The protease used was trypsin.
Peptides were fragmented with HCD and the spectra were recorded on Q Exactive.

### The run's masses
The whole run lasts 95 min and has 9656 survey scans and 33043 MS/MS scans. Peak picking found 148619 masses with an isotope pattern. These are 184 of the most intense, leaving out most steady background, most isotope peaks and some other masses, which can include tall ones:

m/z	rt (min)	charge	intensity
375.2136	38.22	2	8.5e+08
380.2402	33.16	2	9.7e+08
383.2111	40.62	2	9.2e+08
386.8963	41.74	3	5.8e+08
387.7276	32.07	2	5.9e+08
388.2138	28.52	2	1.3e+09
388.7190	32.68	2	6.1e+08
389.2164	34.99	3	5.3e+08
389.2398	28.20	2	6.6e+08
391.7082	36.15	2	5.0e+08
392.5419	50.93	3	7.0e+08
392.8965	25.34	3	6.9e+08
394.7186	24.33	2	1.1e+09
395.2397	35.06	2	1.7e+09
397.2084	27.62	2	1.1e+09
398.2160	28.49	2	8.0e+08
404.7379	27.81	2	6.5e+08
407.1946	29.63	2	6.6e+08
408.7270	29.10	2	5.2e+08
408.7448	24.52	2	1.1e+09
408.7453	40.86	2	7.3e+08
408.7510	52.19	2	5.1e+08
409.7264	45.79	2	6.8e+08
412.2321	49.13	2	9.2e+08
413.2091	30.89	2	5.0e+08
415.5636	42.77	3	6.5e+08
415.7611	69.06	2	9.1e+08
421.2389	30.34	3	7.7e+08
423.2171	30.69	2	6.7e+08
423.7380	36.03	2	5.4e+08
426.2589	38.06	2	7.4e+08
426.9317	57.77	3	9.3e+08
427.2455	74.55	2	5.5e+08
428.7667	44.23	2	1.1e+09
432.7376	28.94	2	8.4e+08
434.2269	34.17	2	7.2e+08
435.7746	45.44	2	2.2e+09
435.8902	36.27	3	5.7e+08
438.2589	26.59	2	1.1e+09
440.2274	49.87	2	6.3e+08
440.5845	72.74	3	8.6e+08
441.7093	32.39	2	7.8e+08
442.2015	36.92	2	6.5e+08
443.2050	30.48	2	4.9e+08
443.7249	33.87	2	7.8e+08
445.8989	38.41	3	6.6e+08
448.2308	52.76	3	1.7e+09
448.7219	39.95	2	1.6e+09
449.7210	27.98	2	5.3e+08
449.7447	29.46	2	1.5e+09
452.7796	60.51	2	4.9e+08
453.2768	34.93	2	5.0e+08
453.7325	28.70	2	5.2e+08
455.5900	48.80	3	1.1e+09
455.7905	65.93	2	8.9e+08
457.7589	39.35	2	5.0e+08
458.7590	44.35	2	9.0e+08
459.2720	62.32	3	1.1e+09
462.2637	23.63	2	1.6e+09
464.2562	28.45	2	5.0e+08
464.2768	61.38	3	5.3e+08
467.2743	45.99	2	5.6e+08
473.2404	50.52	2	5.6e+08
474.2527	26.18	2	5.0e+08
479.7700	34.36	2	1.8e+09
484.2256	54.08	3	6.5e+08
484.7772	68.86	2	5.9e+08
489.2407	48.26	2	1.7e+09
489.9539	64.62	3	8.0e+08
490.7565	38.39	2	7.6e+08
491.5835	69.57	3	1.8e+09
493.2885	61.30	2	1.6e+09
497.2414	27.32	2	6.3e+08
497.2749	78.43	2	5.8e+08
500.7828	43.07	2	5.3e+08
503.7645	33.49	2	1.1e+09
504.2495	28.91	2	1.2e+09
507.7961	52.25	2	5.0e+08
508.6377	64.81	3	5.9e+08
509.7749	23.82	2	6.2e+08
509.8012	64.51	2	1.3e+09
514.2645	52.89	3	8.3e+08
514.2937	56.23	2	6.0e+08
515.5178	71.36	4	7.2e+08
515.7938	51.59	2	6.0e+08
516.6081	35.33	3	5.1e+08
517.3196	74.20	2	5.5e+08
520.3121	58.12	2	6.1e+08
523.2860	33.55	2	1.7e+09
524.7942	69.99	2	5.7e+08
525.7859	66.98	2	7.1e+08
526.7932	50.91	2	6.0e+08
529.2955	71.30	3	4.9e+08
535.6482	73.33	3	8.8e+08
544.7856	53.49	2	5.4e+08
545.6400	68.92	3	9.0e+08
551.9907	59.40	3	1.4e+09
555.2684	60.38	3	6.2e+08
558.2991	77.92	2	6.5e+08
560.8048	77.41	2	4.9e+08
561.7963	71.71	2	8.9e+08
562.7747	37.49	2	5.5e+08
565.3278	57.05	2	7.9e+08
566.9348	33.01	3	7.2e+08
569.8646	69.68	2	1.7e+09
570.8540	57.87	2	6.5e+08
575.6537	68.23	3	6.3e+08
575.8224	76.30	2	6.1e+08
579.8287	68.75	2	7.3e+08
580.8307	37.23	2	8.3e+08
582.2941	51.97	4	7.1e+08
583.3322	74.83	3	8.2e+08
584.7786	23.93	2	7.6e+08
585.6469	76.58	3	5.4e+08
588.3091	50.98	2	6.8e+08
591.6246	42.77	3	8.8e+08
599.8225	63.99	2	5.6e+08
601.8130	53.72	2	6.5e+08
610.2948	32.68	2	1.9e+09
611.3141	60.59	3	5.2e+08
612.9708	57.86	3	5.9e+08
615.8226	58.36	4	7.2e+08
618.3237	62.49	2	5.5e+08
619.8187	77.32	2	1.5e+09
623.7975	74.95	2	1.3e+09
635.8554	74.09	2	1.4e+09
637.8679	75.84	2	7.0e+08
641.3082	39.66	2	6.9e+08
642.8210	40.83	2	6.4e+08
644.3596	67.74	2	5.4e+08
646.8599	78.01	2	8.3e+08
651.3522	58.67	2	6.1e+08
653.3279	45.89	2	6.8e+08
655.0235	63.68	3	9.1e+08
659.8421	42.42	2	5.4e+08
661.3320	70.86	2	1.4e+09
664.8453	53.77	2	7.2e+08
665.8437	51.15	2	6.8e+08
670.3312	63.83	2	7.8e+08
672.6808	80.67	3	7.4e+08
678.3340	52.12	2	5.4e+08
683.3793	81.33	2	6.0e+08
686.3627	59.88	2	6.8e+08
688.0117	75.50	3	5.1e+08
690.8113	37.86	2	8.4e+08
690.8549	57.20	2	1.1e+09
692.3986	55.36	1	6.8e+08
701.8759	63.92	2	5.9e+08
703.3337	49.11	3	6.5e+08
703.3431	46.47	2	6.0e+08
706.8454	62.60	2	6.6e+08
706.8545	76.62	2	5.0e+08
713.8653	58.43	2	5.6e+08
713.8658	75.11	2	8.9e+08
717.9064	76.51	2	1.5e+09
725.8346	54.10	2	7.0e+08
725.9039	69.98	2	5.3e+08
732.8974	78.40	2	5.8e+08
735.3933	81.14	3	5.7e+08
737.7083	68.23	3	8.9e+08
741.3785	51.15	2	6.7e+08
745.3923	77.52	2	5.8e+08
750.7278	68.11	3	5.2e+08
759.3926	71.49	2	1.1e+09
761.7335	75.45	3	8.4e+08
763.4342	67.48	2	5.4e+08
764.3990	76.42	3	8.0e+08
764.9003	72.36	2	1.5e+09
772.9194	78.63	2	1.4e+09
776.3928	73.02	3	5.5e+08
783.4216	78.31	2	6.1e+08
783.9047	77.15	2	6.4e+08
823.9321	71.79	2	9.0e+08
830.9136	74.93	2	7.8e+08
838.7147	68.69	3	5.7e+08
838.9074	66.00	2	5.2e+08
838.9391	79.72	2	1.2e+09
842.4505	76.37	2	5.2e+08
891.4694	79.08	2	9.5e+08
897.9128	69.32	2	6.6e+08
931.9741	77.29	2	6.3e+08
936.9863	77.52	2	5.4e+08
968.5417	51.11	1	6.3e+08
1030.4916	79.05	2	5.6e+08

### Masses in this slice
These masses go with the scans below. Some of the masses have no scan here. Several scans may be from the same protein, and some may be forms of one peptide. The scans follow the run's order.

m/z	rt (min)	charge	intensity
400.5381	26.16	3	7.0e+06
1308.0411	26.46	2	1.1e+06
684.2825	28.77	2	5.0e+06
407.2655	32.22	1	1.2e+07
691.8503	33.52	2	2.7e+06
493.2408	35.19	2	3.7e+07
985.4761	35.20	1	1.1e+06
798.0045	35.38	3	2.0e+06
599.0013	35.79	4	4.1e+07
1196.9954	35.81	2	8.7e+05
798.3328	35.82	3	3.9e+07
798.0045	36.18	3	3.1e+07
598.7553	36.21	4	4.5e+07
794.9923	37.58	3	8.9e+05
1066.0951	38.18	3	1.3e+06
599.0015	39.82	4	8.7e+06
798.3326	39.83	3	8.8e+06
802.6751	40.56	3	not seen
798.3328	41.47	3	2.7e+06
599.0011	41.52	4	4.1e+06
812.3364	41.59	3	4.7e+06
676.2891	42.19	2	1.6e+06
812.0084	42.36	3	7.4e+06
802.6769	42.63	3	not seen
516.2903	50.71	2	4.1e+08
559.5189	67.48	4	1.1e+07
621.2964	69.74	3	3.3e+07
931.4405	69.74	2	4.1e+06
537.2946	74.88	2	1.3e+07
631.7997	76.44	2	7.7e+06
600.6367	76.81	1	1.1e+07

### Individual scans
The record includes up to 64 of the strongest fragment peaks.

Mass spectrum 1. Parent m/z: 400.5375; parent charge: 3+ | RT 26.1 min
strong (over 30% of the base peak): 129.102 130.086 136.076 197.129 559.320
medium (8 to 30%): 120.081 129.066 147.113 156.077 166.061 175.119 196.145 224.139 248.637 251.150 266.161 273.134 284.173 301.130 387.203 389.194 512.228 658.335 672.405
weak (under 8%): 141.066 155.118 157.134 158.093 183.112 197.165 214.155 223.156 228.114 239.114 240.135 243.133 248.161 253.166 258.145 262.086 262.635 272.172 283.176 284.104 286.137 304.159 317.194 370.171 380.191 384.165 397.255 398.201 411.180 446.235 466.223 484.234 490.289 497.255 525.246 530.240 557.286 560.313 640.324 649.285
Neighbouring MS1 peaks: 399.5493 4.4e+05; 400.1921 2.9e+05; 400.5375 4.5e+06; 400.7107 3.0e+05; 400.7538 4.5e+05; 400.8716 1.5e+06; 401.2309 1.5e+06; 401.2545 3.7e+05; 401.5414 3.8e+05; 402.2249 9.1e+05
Ranking: {"QLYHTC(+57.02)IHK": "99%"}
Fragment matches:
y1-H2O: 129.102
y1-NH3: 130.086
immonium Y: 136.076
y1: 147.113
a2: 214.155
b2-H2O: 224.139
b4-H2O²⁺: 262.635
y2-H2O: 266.161
y2: 284.173
b3-H2O: 387.203
y6-H2O²⁺: 389.194
y3: 397.255
y6²⁺: 398.201
int. C(+57.02)IH: 411.180
int. HTC(+57.02)I: 512.228
b4-NH3: 525.246
y4: 557.286
y5-H2O: 640.324
y5: 658.335

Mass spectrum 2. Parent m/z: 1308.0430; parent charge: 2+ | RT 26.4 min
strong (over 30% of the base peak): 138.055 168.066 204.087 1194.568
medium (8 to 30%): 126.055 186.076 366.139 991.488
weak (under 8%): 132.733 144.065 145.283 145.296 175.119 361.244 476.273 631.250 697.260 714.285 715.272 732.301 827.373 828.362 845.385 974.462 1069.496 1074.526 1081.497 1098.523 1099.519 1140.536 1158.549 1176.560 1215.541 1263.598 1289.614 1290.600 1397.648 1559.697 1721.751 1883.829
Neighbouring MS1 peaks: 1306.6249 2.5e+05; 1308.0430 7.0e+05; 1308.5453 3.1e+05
Ranking: {"LGAC(+57.02)N(+1622.58)DTLK isolated at M+1": "90%"}
Fragment matches:
oxonium HexNAc fragment: 138.055
oxonium HexNAc fragment: 144.065
oxonium HexNAc-2H2O: 168.066
oxonium HexNAc-H2O: 186.076
oxonium HexNAc: 204.087
y3: 361.244
oxonium HexHexNAc: 366.139
y4: 476.273
b6: 631.250
b7-H2O: 714.285
b7-NH3: 715.272
b7: 732.301
b8-H2O: 827.373
b8-NH3: 828.362
b8: 845.385
Y0: 991.488
Y1: 1194.568
Y2: 1397.648
Y3: 1559.697
Y4: 1721.751

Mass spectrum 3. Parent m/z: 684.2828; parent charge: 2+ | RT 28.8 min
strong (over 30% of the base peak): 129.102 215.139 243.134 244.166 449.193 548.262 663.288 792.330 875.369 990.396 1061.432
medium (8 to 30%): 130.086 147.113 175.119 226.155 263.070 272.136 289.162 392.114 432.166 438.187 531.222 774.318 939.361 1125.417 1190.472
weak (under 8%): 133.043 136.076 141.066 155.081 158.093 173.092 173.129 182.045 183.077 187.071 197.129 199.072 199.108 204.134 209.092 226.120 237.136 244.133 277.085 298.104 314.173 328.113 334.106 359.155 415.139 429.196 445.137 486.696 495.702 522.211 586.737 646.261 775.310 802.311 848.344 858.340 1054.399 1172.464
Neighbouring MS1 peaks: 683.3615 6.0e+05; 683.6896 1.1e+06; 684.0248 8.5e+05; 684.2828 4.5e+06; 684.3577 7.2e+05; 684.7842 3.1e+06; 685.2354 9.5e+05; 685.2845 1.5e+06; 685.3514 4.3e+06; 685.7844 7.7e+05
Ranking: {"LEADM(+15.99)EDVC(+57.02)NR": "99%"}
Fragment matches:
immonium C(cam): 133.043
y1-NH3: 158.093
y1: 175.119
int. AD: 187.071
a2: 215.139
b2: 243.134
int. DM(+15.99): 263.070
y2-NH3: 272.136
int. M(+15.99)E: 277.085
y2: 289.162
b3: 314.173
int. ADM(+15.99): 334.106
int. DM(+15.99)E: 392.114
b4: 429.196
y3-NH3: 432.166
y3: 449.193
y4: 548.262
y5-NH3: 646.261
y5: 663.288
y6-H2O: 774.318
y6-NH3: 775.310
y6: 792.330
y7-CH4SO: 875.369
y7: 939.361
y8-CH4SO: 990.396
y8: 1054.399
y9-CH4SO: 1061.432
y10-CH4SO: 1190.472

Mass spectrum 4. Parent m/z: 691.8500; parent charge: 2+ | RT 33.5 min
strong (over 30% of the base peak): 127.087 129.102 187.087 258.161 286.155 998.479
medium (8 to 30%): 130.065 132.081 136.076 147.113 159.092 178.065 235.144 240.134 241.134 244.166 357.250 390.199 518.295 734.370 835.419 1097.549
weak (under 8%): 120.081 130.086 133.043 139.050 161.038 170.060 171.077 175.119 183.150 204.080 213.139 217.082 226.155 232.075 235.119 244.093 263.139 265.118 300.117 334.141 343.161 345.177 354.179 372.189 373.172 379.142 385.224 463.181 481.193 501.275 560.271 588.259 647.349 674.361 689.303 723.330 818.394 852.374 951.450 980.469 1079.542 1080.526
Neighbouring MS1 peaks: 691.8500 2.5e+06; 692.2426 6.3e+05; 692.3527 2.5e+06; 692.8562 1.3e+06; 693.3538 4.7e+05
Ranking: {"VWVYTSEKNEK": "99%"}
Fragment matches:
y1-H2O: 129.102
y1-NH3: 130.086
immonium Y: 136.076
y1: 147.113
immonium W: 159.092
int. SE: 217.082
int. VY-CO: 235.144
int. NE: 244.093
a2: 258.161
int. VY: 263.139
int. YT: 265.118
b2: 286.155
int. SEK: 345.177
y3-H2O: 372.189
y3-NH3: 373.172
b3: 385.224
y3: 390.199
int. YTSE: 481.193
y4: 518.295
y6: 734.370
y7-NH3: 818.394
y7: 835.419
y8-H2O: 980.469
y8: 998.479
y9-H2O: 1079.542
y9-NH3: 1080.526
y9: 1097.549

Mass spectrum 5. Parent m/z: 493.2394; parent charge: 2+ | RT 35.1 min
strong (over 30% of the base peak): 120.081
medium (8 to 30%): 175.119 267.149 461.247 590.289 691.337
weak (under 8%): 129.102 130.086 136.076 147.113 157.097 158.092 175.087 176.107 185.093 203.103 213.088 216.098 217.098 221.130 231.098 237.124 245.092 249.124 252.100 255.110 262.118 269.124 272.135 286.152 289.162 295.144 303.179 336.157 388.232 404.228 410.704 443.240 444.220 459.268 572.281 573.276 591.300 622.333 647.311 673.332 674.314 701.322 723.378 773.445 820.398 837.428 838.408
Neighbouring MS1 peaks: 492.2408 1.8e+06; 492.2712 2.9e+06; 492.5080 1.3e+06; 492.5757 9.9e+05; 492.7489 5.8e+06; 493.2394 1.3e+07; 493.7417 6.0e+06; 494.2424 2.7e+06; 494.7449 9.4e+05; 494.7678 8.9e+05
Ranking: {"FFTEGTQR": "99%"}
Fragment matches:
immonium F: 120.081
y1-NH3: 158.092
y1: 175.119
int. TE-CO: 203.103
int. TE-H2O: 213.088
int. FT-CO: 221.130
int. TE: 231.098
int. FT: 249.124
a2: 267.149
y2-NH3: 286.152
b2: 295.144
y2: 303.179
y3: 404.228
y7-H2O²⁺: 410.704
y4-H2O: 443.240
y4-NH3: 444.220
y4: 461.247
y5-H2O: 572.281
y5: 590.289
y6-H2O: 673.332
y6-NH3: 674.314
y6: 691.337
y7-H2O: 820.398
y7: 838.408
Probable second peptide in the scan: FNTYAVNR (2+, m/z 492.75): b2 262.118, y2 289.162, y3 388.232, y4 459.268, y5 622.333, y6 723.378

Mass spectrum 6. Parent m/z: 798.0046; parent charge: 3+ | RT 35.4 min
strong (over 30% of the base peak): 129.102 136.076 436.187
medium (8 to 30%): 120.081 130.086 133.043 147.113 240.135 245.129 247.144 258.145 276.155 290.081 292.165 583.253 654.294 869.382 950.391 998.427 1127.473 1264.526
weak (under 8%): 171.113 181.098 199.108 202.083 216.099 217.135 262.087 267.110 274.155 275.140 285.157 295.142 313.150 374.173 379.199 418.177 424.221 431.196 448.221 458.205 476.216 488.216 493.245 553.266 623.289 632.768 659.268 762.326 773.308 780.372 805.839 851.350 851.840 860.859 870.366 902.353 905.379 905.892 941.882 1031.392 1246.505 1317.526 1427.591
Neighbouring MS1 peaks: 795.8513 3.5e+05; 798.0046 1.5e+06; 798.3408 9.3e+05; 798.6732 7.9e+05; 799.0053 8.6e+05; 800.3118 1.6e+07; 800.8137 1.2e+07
Ranking: {"KYSNPTNC(+57.02)YHEESQAFC(+57.02)EK": "99%"}
Fragment matches:
immonium F: 120.081
y1-H2O: 129.102
y1-NH3: 130.086
immonium C(cam): 133.043
immonium Y: 136.076
y1: 147.113
int. PT-CO: 171.113
b3-H2O²⁺: 181.098
int. PT: 199.108
int. SN: 202.083
int. TN: 216.099
y2-H2O: 258.145
int. C(+57.02)E-CO: 262.087
int. HE: 267.110
b2-H2O: 274.155
b2-NH3: 275.140
y2: 276.155
int. C(+57.02)E: 290.081
b2: 292.165
int. NPT-H2O: 295.142
int. NPT: 313.150
b3: 379.199
y3-H2O: 418.177
y3: 436.187
b4-NH3: 476.216
b4: 493.245
y4: 583.253
y10²⁺: 632.768
y5: 654.294
b12²⁺: 762.326
int. PTNC(+57.02)YH: 773.308
b13²⁺: 805.839
b14-H2O²⁺: 860.859
y7: 869.382
b15²⁺: 905.379
y15-NH3²⁺: 941.882
y15²⁺: 950.391
y8: 998.427
y9: 1127.473
y10-H2O: 1246.505
y10: 1264.526
y11: 1427.591

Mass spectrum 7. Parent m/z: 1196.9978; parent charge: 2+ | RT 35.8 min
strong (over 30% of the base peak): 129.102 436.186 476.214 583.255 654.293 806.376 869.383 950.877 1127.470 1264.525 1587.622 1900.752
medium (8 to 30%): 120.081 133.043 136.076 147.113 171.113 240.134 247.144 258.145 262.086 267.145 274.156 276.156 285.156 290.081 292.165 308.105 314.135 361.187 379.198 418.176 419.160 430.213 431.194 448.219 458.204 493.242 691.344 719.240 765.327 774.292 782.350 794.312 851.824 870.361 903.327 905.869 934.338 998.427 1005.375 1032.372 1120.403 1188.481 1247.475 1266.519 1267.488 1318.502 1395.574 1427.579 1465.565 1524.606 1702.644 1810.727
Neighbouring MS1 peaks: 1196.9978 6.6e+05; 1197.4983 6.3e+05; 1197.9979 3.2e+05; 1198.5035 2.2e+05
Relative to scan 6, the neutral mass is about 0.99 Da heavier. Shared peaks include that scan's y3, y4, y5, y7, y8, y9, y10 and y11. Shifted by that mass, divided by the ion's charge: that scan's b15²⁺ to 905.869, y15²⁺ to 950.877.
Ranking: {"KYSNPTN(+0.98)C(+57.02)YHEESQAFC(+57.02)EK": "99%"}
Fragment matches:
immonium F: 120.081
y1-H2O: 129.102
immonium C(cam): 133.043
immonium Y: 136.076
y1: 147.113
y2-H2O: 258.145
int. C(+57.02)E-CO: 262.086
b2-H2O: 274.156
y2: 276.156
int. C(+57.02)E: 290.081
b2: 292.165
int. FC(+57.02): 308.105
int. PTN(+0.98): 314.135
b3-H2O: 361.187
b3: 379.198
y3-H2O: 418.176
y3-NH3: 419.160
y3: 436.186
b4-NH3: 476.214
b4: 493.242
y4: 583.255
y5: 654.293
b6: 691.344
y6-NH3: 765.327
int. PTN(+0.98)C(+57.02)YH: 774.292
y6: 782.350
y12²⁺: 794.312
b7: 806.376
y13²⁺: 851.824
y7: 869.383
b14²⁺: 870.361
b15²⁺: 905.869
y15²⁺: 950.877
y8: 998.427
y9: 1127.470
precursor-NH3²⁺: 1188.481
y10: 1264.525
b10: 1266.519
b11: 1395.574
y11: 1427.579
b12: 1524.606
y12: 1587.622
y13: 1702.644
b15: 1810.727
y15: 1900.752

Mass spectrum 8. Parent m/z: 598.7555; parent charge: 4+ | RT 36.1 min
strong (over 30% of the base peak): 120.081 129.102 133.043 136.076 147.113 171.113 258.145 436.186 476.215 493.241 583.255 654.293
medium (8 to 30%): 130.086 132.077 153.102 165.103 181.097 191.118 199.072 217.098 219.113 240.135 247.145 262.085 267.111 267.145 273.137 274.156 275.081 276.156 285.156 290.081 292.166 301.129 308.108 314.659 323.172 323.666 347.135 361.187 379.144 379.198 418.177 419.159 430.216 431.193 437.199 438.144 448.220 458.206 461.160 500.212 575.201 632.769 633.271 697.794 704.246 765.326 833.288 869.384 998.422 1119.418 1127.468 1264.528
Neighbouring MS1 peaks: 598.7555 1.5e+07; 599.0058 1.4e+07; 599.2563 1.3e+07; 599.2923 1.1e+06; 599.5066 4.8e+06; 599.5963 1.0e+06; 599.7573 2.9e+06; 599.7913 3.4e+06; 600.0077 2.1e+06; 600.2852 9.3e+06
The same neutral mass as scan 6, at another charge. The peaks in common include scan 6's y3, y4, y5, y7, y8, y9, y10 and y10²⁺.
Ranking: {"KYSNPTNC(+57.02)YHEESQAFC(+57.02)EK": "99%"}
Fragment matches:
immonium F: 120.081
y1-H2O: 129.102
y1-NH3: 130.086
immonium C(cam): 133.043
immonium Y: 136.076
y1: 147.113
b3-H2O²⁺: 181.097
int. AF-CO: 191.118
int. AF: 219.113
y2-H2O: 258.145
int. C(+57.02)E-CO: 262.085
int. HE: 267.111
int. YH-CO: 273.137
b2-H2O: 274.156
int. NC(+57.02): 275.081
y2: 276.156
int. C(+57.02)E: 290.081
b2: 292.166
int. YH: 301.129
int. FC(+57.02): 308.108
b3-H2O: 361.187
int. AFC(+57.02): 379.144
b3: 379.198
y3-H2O: 418.177
y3-NH3: 419.159
y3: 436.186
int. NC(+57.02)Y: 438.144
int. C(+57.02)YH: 461.160
b4-NH3: 476.215
b4: 493.241
int. NC(+57.02)YH: 575.201
y4: 583.255
y10²⁺: 632.769
b10²⁺: 633.271
y5: 654.293
b11²⁺: 697.794
y6-NH3: 765.326
y7: 869.384
y8: 998.422
y9: 1127.468
y10: 1264.528

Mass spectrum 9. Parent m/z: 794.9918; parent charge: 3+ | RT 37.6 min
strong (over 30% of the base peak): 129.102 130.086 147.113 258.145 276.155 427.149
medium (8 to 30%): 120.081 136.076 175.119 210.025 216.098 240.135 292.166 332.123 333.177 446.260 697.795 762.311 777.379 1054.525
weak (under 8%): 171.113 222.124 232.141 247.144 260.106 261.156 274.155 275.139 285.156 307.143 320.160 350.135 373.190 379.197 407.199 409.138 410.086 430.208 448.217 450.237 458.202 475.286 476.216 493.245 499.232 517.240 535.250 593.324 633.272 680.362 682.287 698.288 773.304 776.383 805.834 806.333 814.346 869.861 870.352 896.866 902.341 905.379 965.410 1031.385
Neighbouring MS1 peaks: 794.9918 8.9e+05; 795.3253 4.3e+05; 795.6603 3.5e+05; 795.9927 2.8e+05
Against scan 6, the neutral mass is about 9.04 Da lighter. Shared peaks include scan 6's b2, b3, b4, b12²⁺, b13²⁺, b15²⁺, y1 and y2. Shifted by that mass: scan 6's y3 to 427.149.
Ranking: {"KYSNPTNC(+57.02)YHEESQAFC(+47.98)EK": "90%"}
Fragment matches:
immonium F: 120.081
y1-H2O: 129.102
y1-NH3: 130.086
immonium Y: 136.076
y1: 147.113
int. TN: 216.098
y2-H2O: 258.145
b2-H2O: 274.155
b2-NH3: 275.139
y2: 276.155
b2: 292.166
b3: 379.197
y3-H2O: 409.138
y3: 427.149
b4-NH3: 476.216
b4: 493.245
b10²⁺: 633.272
b11²⁺: 697.795
b12²⁺: 762.311
int. PTNC(+57.02)YH: 773.304
b13²⁺: 805.834
b13²⁺ iso1: 806.333
b14²⁺: 869.861
b15-NH3²⁺: 896.866
b15²⁺: 905.379
b8: 965.410

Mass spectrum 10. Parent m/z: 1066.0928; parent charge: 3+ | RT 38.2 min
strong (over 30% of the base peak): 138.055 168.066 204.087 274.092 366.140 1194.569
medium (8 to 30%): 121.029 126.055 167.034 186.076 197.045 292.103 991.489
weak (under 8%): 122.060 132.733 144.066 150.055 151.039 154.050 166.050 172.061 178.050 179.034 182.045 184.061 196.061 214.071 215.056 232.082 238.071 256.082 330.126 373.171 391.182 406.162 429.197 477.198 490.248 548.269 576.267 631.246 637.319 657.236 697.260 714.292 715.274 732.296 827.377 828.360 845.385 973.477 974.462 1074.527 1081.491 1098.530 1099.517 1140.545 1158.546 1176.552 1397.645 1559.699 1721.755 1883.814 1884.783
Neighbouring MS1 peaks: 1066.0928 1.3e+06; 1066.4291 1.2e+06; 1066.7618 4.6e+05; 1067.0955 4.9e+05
Ranking: {"LGAC(+57.02)N(+2204.77)DTLK": "90%"}
Fragment matches:
oxonium HexNAc fragment: 138.055
oxonium HexNAc fragment: 144.066
oxonium HexNAc-2H2O: 168.066
oxonium HexNAc-H2O: 186.076
oxonium HexNAc: 204.087
oxonium NeuAc-H2O: 274.092
oxonium NeuAc: 292.103
oxonium HexHexNAc: 366.140
b6: 631.246
oxonium HexHexNAcNeuAc: 657.236
b7-H2O: 714.292
b7-NH3: 715.274
b7: 732.296
b8-H2O: 827.377
b8-NH3: 828.360
b8: 845.385
Y0: 991.489
Y1: 1194.569
Y2: 1397.645
Y3: 1559.699
Y4: 1721.755
Y5: 1883.814

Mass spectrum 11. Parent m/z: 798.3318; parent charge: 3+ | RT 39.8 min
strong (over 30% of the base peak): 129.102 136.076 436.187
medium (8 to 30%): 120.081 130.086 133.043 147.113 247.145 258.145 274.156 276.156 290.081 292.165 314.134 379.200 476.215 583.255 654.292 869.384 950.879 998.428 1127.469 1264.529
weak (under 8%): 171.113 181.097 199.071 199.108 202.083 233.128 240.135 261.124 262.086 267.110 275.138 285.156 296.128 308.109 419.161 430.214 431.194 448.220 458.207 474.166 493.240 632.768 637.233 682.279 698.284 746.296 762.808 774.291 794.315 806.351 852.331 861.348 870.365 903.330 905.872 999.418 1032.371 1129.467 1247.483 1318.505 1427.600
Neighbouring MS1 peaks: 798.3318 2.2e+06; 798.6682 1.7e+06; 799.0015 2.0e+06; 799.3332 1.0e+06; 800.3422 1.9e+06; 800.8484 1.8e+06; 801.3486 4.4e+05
Same neutral mass as scan 7, in a different charge state, but 4 min later. Recurring here: that scan's y5, y7, y8, y9, y10, y11, y12²⁺ and y15²⁺.
Ranking: {"KYSNPTN(+0.98)C(+57.02)YHEESQAFC(+57.02)EK": "95%"}
Fragment matches:
immonium F: 120.081
y1-H2O: 129.102
y1-NH3: 130.086
immonium C(cam): 133.043
immonium Y: 136.076
y1: 147.113
int. PT-CO: 171.113
b3-H2O²⁺: 181.097
int. PT: 199.108
int. SN: 202.083
y2-H2O: 258.145
int. C(+57.02)E-CO: 262.086
int. HE: 267.110
b2-H2O: 274.156
b2-NH3: 275.138
y2: 276.156
int. C(+57.02)E: 290.081
b2: 292.165
int. FC(+57.02): 308.109
int. PTN(+0.98): 314.134
b3: 379.200
y3-NH3: 419.161
y3: 436.187
int. PTN(+0.98)C(+57.02): 474.166
b4-NH3: 476.215
b4: 493.240
y4: 583.255
y10²⁺: 632.768
int. PTN(+0.98)C(+57.02)Y: 637.233
y5: 654.292
b11²⁺: 698.284
b12²⁺: 762.808
int. PTN(+0.98)C(+57.02)YH: 774.291
y12²⁺: 794.315
b14-H2O²⁺: 861.348
y7: 869.384
b15²⁺: 905.872
y15²⁺: 950.879
y8: 998.428
y9: 1127.469
b9: 1129.467
y10: 1264.529
y11: 1427.600

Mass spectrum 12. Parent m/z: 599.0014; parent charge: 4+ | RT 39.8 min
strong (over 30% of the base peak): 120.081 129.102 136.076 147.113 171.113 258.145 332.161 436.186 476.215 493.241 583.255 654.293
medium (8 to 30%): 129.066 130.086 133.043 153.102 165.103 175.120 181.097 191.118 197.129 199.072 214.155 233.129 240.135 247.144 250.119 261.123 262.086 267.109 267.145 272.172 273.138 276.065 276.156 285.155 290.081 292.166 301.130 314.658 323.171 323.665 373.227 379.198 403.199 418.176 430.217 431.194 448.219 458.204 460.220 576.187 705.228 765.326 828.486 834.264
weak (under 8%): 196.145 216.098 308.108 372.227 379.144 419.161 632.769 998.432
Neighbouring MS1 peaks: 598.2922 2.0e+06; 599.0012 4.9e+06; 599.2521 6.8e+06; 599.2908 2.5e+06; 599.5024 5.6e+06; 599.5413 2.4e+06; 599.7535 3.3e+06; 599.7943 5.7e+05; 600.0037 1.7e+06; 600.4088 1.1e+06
The same neutral mass as scan 11, at another charge and at about the same time. Shared peaks include that scan's b4, y1, y2, y3, y4, y5, y8 and y10²⁺.
Ranking: {"KYSNPTN(+0.98)C(+57.02)YHEESQAFC(+57.02)EK": "85%", "anything else": "15%"}
Fragment matches:
immonium F: 120.081
y1-H2O: 129.102
y1-NH3: 130.086
immonium C(cam): 133.043
immonium Y: 136.076
y1: 147.113
b3-H2O²⁺: 181.097
int. SQ: 216.098
y2-H2O: 258.145
int. C(+57.02)E-CO: 262.086
int. HE: 267.109
int. N(+0.98)C(+57.02): 276.065
y2: 276.156
int. C(+57.02)E: 290.081
b2: 292.166
int. YH: 301.130
int. FC(+57.02): 308.108
int. AFC(+57.02): 379.144
b3: 379.198
y3-H2O: 418.176
y3-NH3: 419.161
y3: 436.186
b4-NH3: 476.215
b4: 493.241
int. N(+0.98)C(+57.02)YH: 576.187
y4: 583.255
y10²⁺: 632.769
y5: 654.293
y6-NH3: 765.326
y8: 998.432

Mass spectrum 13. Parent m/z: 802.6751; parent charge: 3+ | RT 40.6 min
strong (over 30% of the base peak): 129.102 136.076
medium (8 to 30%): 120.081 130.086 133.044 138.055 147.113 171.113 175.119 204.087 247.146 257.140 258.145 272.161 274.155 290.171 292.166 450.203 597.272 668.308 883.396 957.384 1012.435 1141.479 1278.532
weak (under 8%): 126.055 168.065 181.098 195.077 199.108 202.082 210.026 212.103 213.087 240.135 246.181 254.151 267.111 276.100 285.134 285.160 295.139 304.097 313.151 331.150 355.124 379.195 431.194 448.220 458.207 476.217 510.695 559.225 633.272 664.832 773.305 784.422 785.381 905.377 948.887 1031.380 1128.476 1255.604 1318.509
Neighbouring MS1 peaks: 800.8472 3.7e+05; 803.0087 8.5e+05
Against scan 8, this peptide measures about 14.01 Da heavier. Shared peaks include that scan's b2, b3, b10²⁺ and y1. Shifted by that mass: that scan's y2 to 290.171, y3 to 450.203, y4 to 597.272, y5 to 668.308, y7 to 883.396.
Ranking: {"KYSNPTNC(+57.02)YHEESQAFC(+57.02)E(+14.02)K": "90%"}
Fragment matches:
immonium F: 120.081
y1-H2O: 129.102
y1-NH3: 130.086
immonium C(cam): 133.044
immonium Y: 136.076
y1: 147.113
int. PT-CO: 171.113
b3-H2O²⁺: 181.098
int. PT: 199.108
int. SN: 202.082
int. NP: 212.103
int. HE: 267.111
y2-H2O: 272.161
b2-H2O: 274.155
int. C(+57.02)E(+14.02)-CO: 276.100
y2: 290.171
b2: 292.166
int. NPT-H2O: 295.139
int. C(+57.02)E(+14.02): 304.097
int. NPT: 313.151
b3: 379.195
y3: 450.203
b4-NH3: 476.217
y4: 597.272
b10²⁺: 633.272
y5: 668.308
int. PTNC(+57.02)YH: 773.305
y7: 883.396
b15²⁺: 905.377
y15-NH3²⁺: 948.887
y15²⁺: 957.384
y8: 1012.435
b9: 1128.476
y9: 1141.479
y10: 1278.532

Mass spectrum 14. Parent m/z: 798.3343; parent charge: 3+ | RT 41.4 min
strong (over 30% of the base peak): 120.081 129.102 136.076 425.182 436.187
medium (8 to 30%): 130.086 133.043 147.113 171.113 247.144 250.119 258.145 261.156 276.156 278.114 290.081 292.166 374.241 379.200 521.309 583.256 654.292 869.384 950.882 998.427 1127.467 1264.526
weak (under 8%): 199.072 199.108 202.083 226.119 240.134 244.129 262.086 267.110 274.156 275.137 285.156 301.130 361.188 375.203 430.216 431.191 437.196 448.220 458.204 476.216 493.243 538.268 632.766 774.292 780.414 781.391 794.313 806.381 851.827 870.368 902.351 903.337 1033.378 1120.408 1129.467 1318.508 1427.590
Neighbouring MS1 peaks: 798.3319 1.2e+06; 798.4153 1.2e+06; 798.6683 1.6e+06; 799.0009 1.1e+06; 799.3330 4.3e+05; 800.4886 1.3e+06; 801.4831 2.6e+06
The same neutral mass as scan 7, at another charge, but 6 min later. Recurring here: scan 7's y7, y8, y9, y10, y11, y12²⁺, y13²⁺ and y15²⁺.
Ranking: {"KYSNPTN(+0.98)C(+57.02)YHEESQAFC(+57.02)EK": "99%"}
Fragment matches:
immonium F: 120.081
y1-H2O: 129.102
y1-NH3: 130.086
immonium C(cam): 133.043
immonium Y: 136.076
y1: 147.113
int. PT-CO: 171.113
int. PT: 199.108
int. SN: 202.083
y2-H2O: 258.145
int. C(+57.02)E-CO: 262.086
int. HE: 267.110
b2-H2O: 274.156
b2-NH3: 275.137
y2: 276.156
int. C(+57.02)E: 290.081
b2: 292.166
int. YH: 301.130
b3-H2O: 361.188
b3: 379.200
y3: 436.187
b4-NH3: 476.216
b4: 493.243
y4: 583.256
y10²⁺: 632.766
y5: 654.292
int. PTN(+0.98)C(+57.02)YH: 774.292
y12²⁺: 794.313
y13²⁺: 851.827
y7: 869.384
y14²⁺: 902.351
y15²⁺: 950.882
y8: 998.427
y9: 1127.467
b9: 1129.467
y10: 1264.526
y11: 1427.590

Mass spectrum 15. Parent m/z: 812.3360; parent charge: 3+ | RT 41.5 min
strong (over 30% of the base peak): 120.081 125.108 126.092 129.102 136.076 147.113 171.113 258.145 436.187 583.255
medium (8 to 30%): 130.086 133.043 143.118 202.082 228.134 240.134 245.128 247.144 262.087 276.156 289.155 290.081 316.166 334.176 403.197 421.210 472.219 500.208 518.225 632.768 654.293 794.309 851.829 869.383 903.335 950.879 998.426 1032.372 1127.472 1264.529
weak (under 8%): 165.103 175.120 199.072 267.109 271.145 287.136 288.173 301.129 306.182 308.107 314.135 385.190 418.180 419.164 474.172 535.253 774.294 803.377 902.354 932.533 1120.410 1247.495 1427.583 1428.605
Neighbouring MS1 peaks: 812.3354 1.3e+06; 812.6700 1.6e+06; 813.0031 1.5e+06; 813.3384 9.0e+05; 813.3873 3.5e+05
Ranking: {"(+43.01)-KYSNPTNC(+57.02)YHEESQAFC(+57.02)EK": "25%", "K(+43.01)YSNPTNC(+57.02)YHEESQAFC(+57.02)EK": "10%", "anything else": "65%"}
Too few site-determining ions to place the modification firmly.
Fragment matches under the best match:
immonium F: 120.081
y1-H2O: 129.102
y1-NH3: 130.086
immonium C(cam): 133.043
immonium Y: 136.076
y1: 147.113
int. SN: 202.082
y2-H2O: 258.145
int. C(+57.02)E-CO: 262.087
int. HE: 267.109
y2: 276.156
int. SQA: 287.136
int. C(+57.02)E: 290.081
int. YH: 301.129
int. FC(+57.02): 308.107
y3-H2O: 418.180
y3-NH3: 419.164
y3: 436.187
y4: 583.255
y10²⁺: 632.768
y5: 654.293
y12²⁺: 794.309
y7: 869.383
y8: 998.426
y9: 1127.472
y10-NH3: 1247.495
y10: 1264.529
y11: 1427.583

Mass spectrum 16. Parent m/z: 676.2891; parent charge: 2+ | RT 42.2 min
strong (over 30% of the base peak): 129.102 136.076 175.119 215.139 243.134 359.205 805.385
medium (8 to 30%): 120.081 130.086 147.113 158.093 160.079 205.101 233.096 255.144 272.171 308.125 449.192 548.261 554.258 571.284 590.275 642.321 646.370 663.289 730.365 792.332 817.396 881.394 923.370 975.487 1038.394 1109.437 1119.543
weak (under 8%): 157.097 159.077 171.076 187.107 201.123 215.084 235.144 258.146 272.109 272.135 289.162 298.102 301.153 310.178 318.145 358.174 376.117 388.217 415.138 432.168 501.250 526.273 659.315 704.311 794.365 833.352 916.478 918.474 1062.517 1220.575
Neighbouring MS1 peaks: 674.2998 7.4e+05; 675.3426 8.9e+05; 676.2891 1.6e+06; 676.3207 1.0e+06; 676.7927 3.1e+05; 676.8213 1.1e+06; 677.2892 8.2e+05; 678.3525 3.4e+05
Against scan 3, this peptide measures about 15.99 Da lighter. Shared peaks include that scan's b2, y1, y2, y3, y4, y5 and y6. Shifted by that mass: scan 3's y7 to 923.370, y8 to 1038.394.
Ranking: {"LEADMEDVC(+57.02)NR": "90%"}
Fragment matches:
y1-NH3: 158.093
y1: 175.119
a2: 215.139
b2: 243.134
y2-NH3: 272.135
y2: 289.162
int. DME: 376.117
y3-NH3: 432.168
y3: 449.192
y4: 548.261
y5: 663.289
y6: 792.332
y7: 923.370
y8: 1038.394
y9: 1109.437

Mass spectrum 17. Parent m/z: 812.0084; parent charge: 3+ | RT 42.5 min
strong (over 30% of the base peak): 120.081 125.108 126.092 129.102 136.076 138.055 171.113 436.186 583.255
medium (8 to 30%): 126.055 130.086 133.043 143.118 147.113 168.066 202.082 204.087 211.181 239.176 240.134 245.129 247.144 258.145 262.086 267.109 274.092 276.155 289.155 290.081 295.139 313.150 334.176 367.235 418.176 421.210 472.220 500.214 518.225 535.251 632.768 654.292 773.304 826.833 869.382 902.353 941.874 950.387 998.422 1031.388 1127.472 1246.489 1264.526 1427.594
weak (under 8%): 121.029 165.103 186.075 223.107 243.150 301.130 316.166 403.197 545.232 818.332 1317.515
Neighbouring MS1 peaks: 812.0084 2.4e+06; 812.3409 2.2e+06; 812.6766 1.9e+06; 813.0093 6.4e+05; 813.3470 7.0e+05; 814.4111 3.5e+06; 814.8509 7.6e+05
Relative to scan 8, the neutral mass is about 42.01 Da heavier. Shared peaks include that scan's y3, y4, y5, y7, y8, y9, y10 and y10²⁺. Moved by the same mass: scan 8's b2 to 334.176, b3 to 421.210, b4 to 535.251.
Ranking: {"(+42.01)-KYSNPTNC(+57.02)YHEESQAFC(+57.02)EK": "90%"}
Fragment matches:
immonium F: 120.081
y1-H2O: 129.102
y1-NH3: 130.086
immonium C(cam): 133.043
immonium Y: 136.076
a1: 143.118
y1: 147.113
b1: 171.113
int. SN: 202.082
y2-H2O: 258.145
int. C(+57.02)E-CO: 262.086
int. HE: 267.109
y2: 276.155
int. C(+57.02)E: 290.081
int. NPT-H2O: 295.139
int. YH: 301.130
int. NPT: 313.150
b2-H2O: 316.166
b2: 334.176
b3-H2O: 403.197
y3-H2O: 418.176
b3: 421.210
y3: 436.186
b4-NH3: 518.225
b4: 535.251
y4: 583.255
y10²⁺: 632.768
y5: 654.292
int. PTNC(+57.02)YH: 773.304
b13²⁺: 826.833
y7: 869.382
y15-NH3²⁺: 941.874
y15²⁺: 950.387
y8: 998.422
y9: 1127.472
y10: 1264.526
y11: 1427.594

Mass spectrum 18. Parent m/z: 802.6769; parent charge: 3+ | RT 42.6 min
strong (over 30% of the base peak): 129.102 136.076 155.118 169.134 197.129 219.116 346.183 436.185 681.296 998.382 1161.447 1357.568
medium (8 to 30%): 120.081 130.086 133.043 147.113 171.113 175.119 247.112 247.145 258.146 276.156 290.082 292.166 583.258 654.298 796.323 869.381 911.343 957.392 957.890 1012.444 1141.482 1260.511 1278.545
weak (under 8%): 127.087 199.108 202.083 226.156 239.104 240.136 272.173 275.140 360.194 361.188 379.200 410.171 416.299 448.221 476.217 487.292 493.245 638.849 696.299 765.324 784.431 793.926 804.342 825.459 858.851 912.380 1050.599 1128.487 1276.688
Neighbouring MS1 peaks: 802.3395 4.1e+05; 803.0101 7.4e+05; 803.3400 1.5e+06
The same precursor as scan 13, but 2 min later. A modification may sit on another residue here, which would move the fragments between the two sites. The peaks in common include that scan's b2, b3, b9, y1, y8, y9, y10 and y15²⁺.
Ranking: {"KYSNPTNC(+57.02)YHEE(+14.02)SQAFC(+57.02)EK": "85%", "anything else": "15%"}
Fragment matches:
immonium F: 120.081
y1-H2O: 129.102
y1-NH3: 130.086
immonium C(cam): 133.043
immonium Y: 136.076
y1: 147.113
y2-H2O: 258.146
b2-NH3: 275.140
y2: 276.156
b2: 292.166
b3-H2O: 361.188
b3: 379.200
int. HEE(+14.02): 410.171
y3: 436.185
b4-NH3: 476.217
b4: 493.245
y4: 583.258
y5: 654.298
y6-NH3: 765.324
y7: 869.381
b15²⁺: 912.380
y15²⁺: 957.392
y15²⁺ iso1: 957.890
y8: 1012.444
b9: 1128.487
y9: 1141.482
y10-H2O: 1260.511
y10: 1278.545

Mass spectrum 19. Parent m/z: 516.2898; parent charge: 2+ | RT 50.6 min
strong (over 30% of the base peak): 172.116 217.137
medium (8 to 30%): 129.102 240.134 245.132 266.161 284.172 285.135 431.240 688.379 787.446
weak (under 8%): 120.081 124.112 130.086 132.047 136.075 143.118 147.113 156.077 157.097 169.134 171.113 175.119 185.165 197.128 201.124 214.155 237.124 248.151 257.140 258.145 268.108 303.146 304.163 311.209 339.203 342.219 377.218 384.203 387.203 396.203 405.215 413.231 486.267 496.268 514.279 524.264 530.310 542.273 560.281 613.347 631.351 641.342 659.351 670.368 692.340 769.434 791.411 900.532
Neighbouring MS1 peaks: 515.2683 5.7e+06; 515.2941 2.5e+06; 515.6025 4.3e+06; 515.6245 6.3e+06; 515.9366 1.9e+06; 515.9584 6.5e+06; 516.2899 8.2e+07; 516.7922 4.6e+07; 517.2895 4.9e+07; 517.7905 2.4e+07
Ranking: {"MLVGTVFHK": "99%"}
Fragment matches:
immonium F: 120.081
y1-H2O: 129.102
y1-NH3: 130.086
y1: 147.113
int. VG: 157.097
int. TV: 201.124
a2: 217.137
int. VGT-H2O: 240.134
b2: 245.132
int. FH-CO: 257.140
int. VGT: 258.145
y2-H2O: 266.161
y2: 284.172
int. FH: 285.135
int. VFH: 384.203
int. GTVF: 405.215
y3-H2O: 413.231
y3: 431.240
y4: 530.310
y5-H2O: 613.347
y5: 631.351
y6-H2O: 670.368
y6: 688.379
y7-H2O: 769.434
y7: 787.446
y8: 900.532

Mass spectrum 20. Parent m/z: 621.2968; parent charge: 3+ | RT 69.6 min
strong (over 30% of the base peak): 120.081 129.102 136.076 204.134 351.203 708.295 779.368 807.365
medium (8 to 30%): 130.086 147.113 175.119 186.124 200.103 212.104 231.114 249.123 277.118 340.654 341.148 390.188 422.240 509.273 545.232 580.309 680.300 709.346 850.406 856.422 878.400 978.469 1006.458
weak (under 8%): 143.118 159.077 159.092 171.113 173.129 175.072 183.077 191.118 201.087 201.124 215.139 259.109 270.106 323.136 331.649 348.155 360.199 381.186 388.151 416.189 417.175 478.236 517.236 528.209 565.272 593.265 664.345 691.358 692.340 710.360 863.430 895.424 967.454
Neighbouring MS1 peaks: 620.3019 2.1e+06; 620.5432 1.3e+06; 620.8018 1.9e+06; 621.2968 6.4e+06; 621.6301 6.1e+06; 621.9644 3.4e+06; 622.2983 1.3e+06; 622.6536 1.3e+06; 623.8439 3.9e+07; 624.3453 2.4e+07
Ranking: {"DSGREYVAQFEASAFGK": "99%"}
Fragment matches:
immonium F: 120.081
y1-H2O: 129.102
y1-NH3: 130.086
immonium Y: 136.076
int. VA-CO: 143.118
y1: 147.113
int. AS: 159.077
int. VA: 171.113
a2: 175.072
int. EA-H2O: 183.077
y2-H2O: 186.124
int. AQ: 200.103
int. EA: 201.087
y2: 204.134
int. FE-CO: 249.123
int. FE-H2O: 259.109
int. FE: 277.118
int. FEA: 348.155
y3: 351.203
b4: 416.189
y4: 422.240
y5: 509.273
a5: 517.236
b5-NH3: 528.209
b5: 545.232
y6: 580.309
a6: 680.300
b6: 708.295
y7: 709.346
a7: 779.368
b7: 807.365
a8: 850.406
y8: 856.422
b8: 878.400
y9-NH3: 967.454
a9: 978.469
b9: 1006.458

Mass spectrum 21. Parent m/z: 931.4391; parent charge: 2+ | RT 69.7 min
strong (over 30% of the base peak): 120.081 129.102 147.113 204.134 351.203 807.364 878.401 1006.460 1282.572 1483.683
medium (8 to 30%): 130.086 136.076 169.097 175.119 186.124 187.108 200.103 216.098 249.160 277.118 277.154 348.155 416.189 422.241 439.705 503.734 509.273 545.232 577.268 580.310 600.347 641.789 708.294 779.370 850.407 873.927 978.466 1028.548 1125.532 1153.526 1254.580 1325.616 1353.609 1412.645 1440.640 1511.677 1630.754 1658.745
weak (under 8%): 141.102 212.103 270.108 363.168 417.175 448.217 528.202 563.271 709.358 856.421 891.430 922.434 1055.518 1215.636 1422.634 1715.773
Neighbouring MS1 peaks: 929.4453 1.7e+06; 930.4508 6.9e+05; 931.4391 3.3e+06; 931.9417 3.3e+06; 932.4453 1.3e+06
Same neutral mass as scan 20, at another charge and at about the same time. Shared peaks include scan 20's y1, y2, y3, y4, y5, y6, y7 and y8.
Ranking: {"DSGREYVAQFEASAFGK": "99%"}
Fragment matches:
immonium F: 120.081
y1-H2O: 129.102
y1-NH3: 130.086
immonium Y: 136.076
y1: 147.113
y2-H2O: 186.124
y2-NH3: 187.108
int. AQ: 200.103
y2: 204.134
int. FE: 277.118
int. FEA: 348.155
y3: 351.203
int. SAFG: 363.168
b4: 416.189
y4: 422.241
b8²⁺: 439.705
b9²⁺: 503.734
y5: 509.273
b5-NH3: 528.202
b5: 545.232
b10²⁺: 577.268
y6: 580.310
b11²⁺: 641.789
b6: 708.294
y7: 709.358
a7: 779.370
b7: 807.364
a8: 850.407
y8: 856.421
y16²⁺: 873.927
b8: 878.401
precursor-H2O²⁺: 922.434
a9: 978.466
b9: 1006.460
y10: 1055.518
a10: 1125.532
b10: 1153.526
a11: 1254.580
b11: 1282.572
a12: 1325.616
b12: 1353.609
a13: 1412.645
b13-H2O: 1422.634
b13: 1440.640
a14: 1483.683
b14: 1511.677
a15: 1630.754
b15: 1658.745
b16: 1715.773

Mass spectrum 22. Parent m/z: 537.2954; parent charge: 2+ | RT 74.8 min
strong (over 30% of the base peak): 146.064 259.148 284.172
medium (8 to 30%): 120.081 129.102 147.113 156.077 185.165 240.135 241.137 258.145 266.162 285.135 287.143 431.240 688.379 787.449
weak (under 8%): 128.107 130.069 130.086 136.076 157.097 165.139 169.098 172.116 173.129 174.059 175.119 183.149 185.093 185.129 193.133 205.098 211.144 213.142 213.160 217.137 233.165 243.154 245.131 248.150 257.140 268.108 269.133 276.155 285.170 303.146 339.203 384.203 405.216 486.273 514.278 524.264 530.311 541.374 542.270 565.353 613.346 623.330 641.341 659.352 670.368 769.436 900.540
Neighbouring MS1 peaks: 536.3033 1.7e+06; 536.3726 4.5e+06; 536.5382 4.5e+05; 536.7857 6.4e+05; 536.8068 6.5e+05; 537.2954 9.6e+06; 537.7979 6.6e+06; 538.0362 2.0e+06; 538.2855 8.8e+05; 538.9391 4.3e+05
Relative to scan 19, this peptide measures about 42.01 Da heavier. Recurring here: that scan's y1, y2, y3, y4, y6, y7 and y8. Shifted by that mass: that scan's b2 to 287.143.
Ranking: {"(+42.01)-MLVGTVFHK": "85%", "anything else": "15%"}
Fragment matches:
immonium F: 120.081
y1-H2O: 129.102
y1-NH3: 130.086
a1: 146.064
y1: 147.113
int. VG: 157.097
b1: 174.059
int. LV-CO: 185.165
int. LV: 213.160
int. VGT-H2O: 240.135
int. FH-CO: 257.140
int. VGT: 258.145
a2: 259.148
y2-H2O: 266.162
b2-H2O: 269.133
y2: 284.172
int. FH: 285.135
b2: 287.143
int. VFH: 384.203
int. GTVF: 405.216
y3: 431.240
y4: 530.311
y5-H2O: 613.346
y6-H2O: 670.368
y6: 688.379
y7-H2O: 769.436
y7: 787.449
y8: 900.540

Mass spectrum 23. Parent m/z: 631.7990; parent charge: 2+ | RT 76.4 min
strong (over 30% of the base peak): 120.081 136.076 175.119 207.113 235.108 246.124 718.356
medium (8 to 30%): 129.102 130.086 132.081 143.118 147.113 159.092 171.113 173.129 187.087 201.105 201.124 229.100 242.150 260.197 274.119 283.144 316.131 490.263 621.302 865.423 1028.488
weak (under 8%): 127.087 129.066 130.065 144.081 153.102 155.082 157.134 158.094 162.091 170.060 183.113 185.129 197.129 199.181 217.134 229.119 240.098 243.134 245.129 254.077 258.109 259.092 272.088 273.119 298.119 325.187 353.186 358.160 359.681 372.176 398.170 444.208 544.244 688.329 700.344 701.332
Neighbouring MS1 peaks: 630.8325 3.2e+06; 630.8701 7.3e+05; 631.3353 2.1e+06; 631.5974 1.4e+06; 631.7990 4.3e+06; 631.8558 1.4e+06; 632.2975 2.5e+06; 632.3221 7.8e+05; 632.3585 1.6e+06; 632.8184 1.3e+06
Ranking: {"SFYFPMSIDR": "99%"}
Fragment matches:
immonium F: 120.081
immonium Y: 136.076
y1-NH3: 158.094
int. SI-CO: 173.129
y1: 175.119
int. SI-H2O: 183.113
int. PM-CO: 201.105
int. SI: 201.124
a2: 207.113
int. FP-CO: 217.134
int. PM: 229.100
int. ID: 229.119
b2: 235.108
int. FP: 245.129
y2-NH3: 273.119
int. PMS: 316.131
y6²⁺: 359.681
b3: 398.170
y4: 490.263
int. PMSID: 544.244
y5: 621.302
y6-H2O: 700.344
y6-NH3: 701.332
y6: 718.356
y7: 865.423
y8: 1028.488

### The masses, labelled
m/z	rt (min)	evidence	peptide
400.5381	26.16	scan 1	QLYHTC(+57.02)IHK
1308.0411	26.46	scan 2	LGAC(+57.02)N(+1622.58)DTLK isolated at M+1
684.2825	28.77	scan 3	LEADM(+15.99)EDVC(+57.02)NR
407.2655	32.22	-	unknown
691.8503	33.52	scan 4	VWVYTSEKNEK
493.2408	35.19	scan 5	FFTEGTQR
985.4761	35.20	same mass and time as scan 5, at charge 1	FFTEGTQR
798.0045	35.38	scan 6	KYSNPTNC(+57.02)YHEESQAFC(+57.02)EK
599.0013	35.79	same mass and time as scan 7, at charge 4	KYSNPTN(+0.98)C(+57.02)YHEESQAFC(+57.02)EK
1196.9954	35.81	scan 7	KYSNPTN(+0.98)C(+57.02)YHEESQAFC(+57.02)EK
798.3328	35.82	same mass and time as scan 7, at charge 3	KYSNPTN(+0.98)C(+57.02)YHEESQAFC(+57.02)EK
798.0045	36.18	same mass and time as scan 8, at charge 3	KYSNPTNC(+57.02)YHEESQAFC(+57.02)EK
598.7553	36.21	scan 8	KYSNPTNC(+57.02)YHEESQAFC(+57.02)EK
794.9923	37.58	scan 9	KYSNPTNC(+57.02)YHEESQAFC(+47.98)EK
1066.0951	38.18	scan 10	LGAC(+57.02)N(+2204.77)DTLK
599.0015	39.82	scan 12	KYSNPTN(+0.98)C(+57.02)YHEESQAFC(+57.02)EK
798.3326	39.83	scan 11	KYSNPTN(+0.98)C(+57.02)YHEESQAFC(+57.02)EK
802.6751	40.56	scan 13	KYSNPTNC(+57.02)YHEESQAFC(+57.02)E(+14.02)K
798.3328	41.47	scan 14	KYSNPTN(+0.98)C(+57.02)YHEESQAFC(+57.02)EK
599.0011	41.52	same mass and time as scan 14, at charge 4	KYSNPTN(+0.98)C(+57.02)YHEESQAFC(+57.02)EK
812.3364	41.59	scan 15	(+43.01)-KYSNPTNC(+57.02)YHEESQAFC(+57.02)EK (only a guess)
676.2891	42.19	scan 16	LEADMEDVC(+57.02)NR
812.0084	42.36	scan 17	(+42.01)-KYSNPTNC(+57.02)YHEESQAFC(+57.02)EK
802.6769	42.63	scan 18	KYSNPTNC(+57.02)YHEE(+14.02)SQAFC(+57.02)EK
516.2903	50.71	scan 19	MLVGTVFHK
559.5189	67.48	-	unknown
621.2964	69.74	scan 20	DSGREYVAQFEASAFGK
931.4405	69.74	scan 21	DSGREYVAQFEASAFGK
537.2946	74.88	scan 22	(+42.01)-MLVGTVFHK
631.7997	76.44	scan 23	SFYFPMSIDR
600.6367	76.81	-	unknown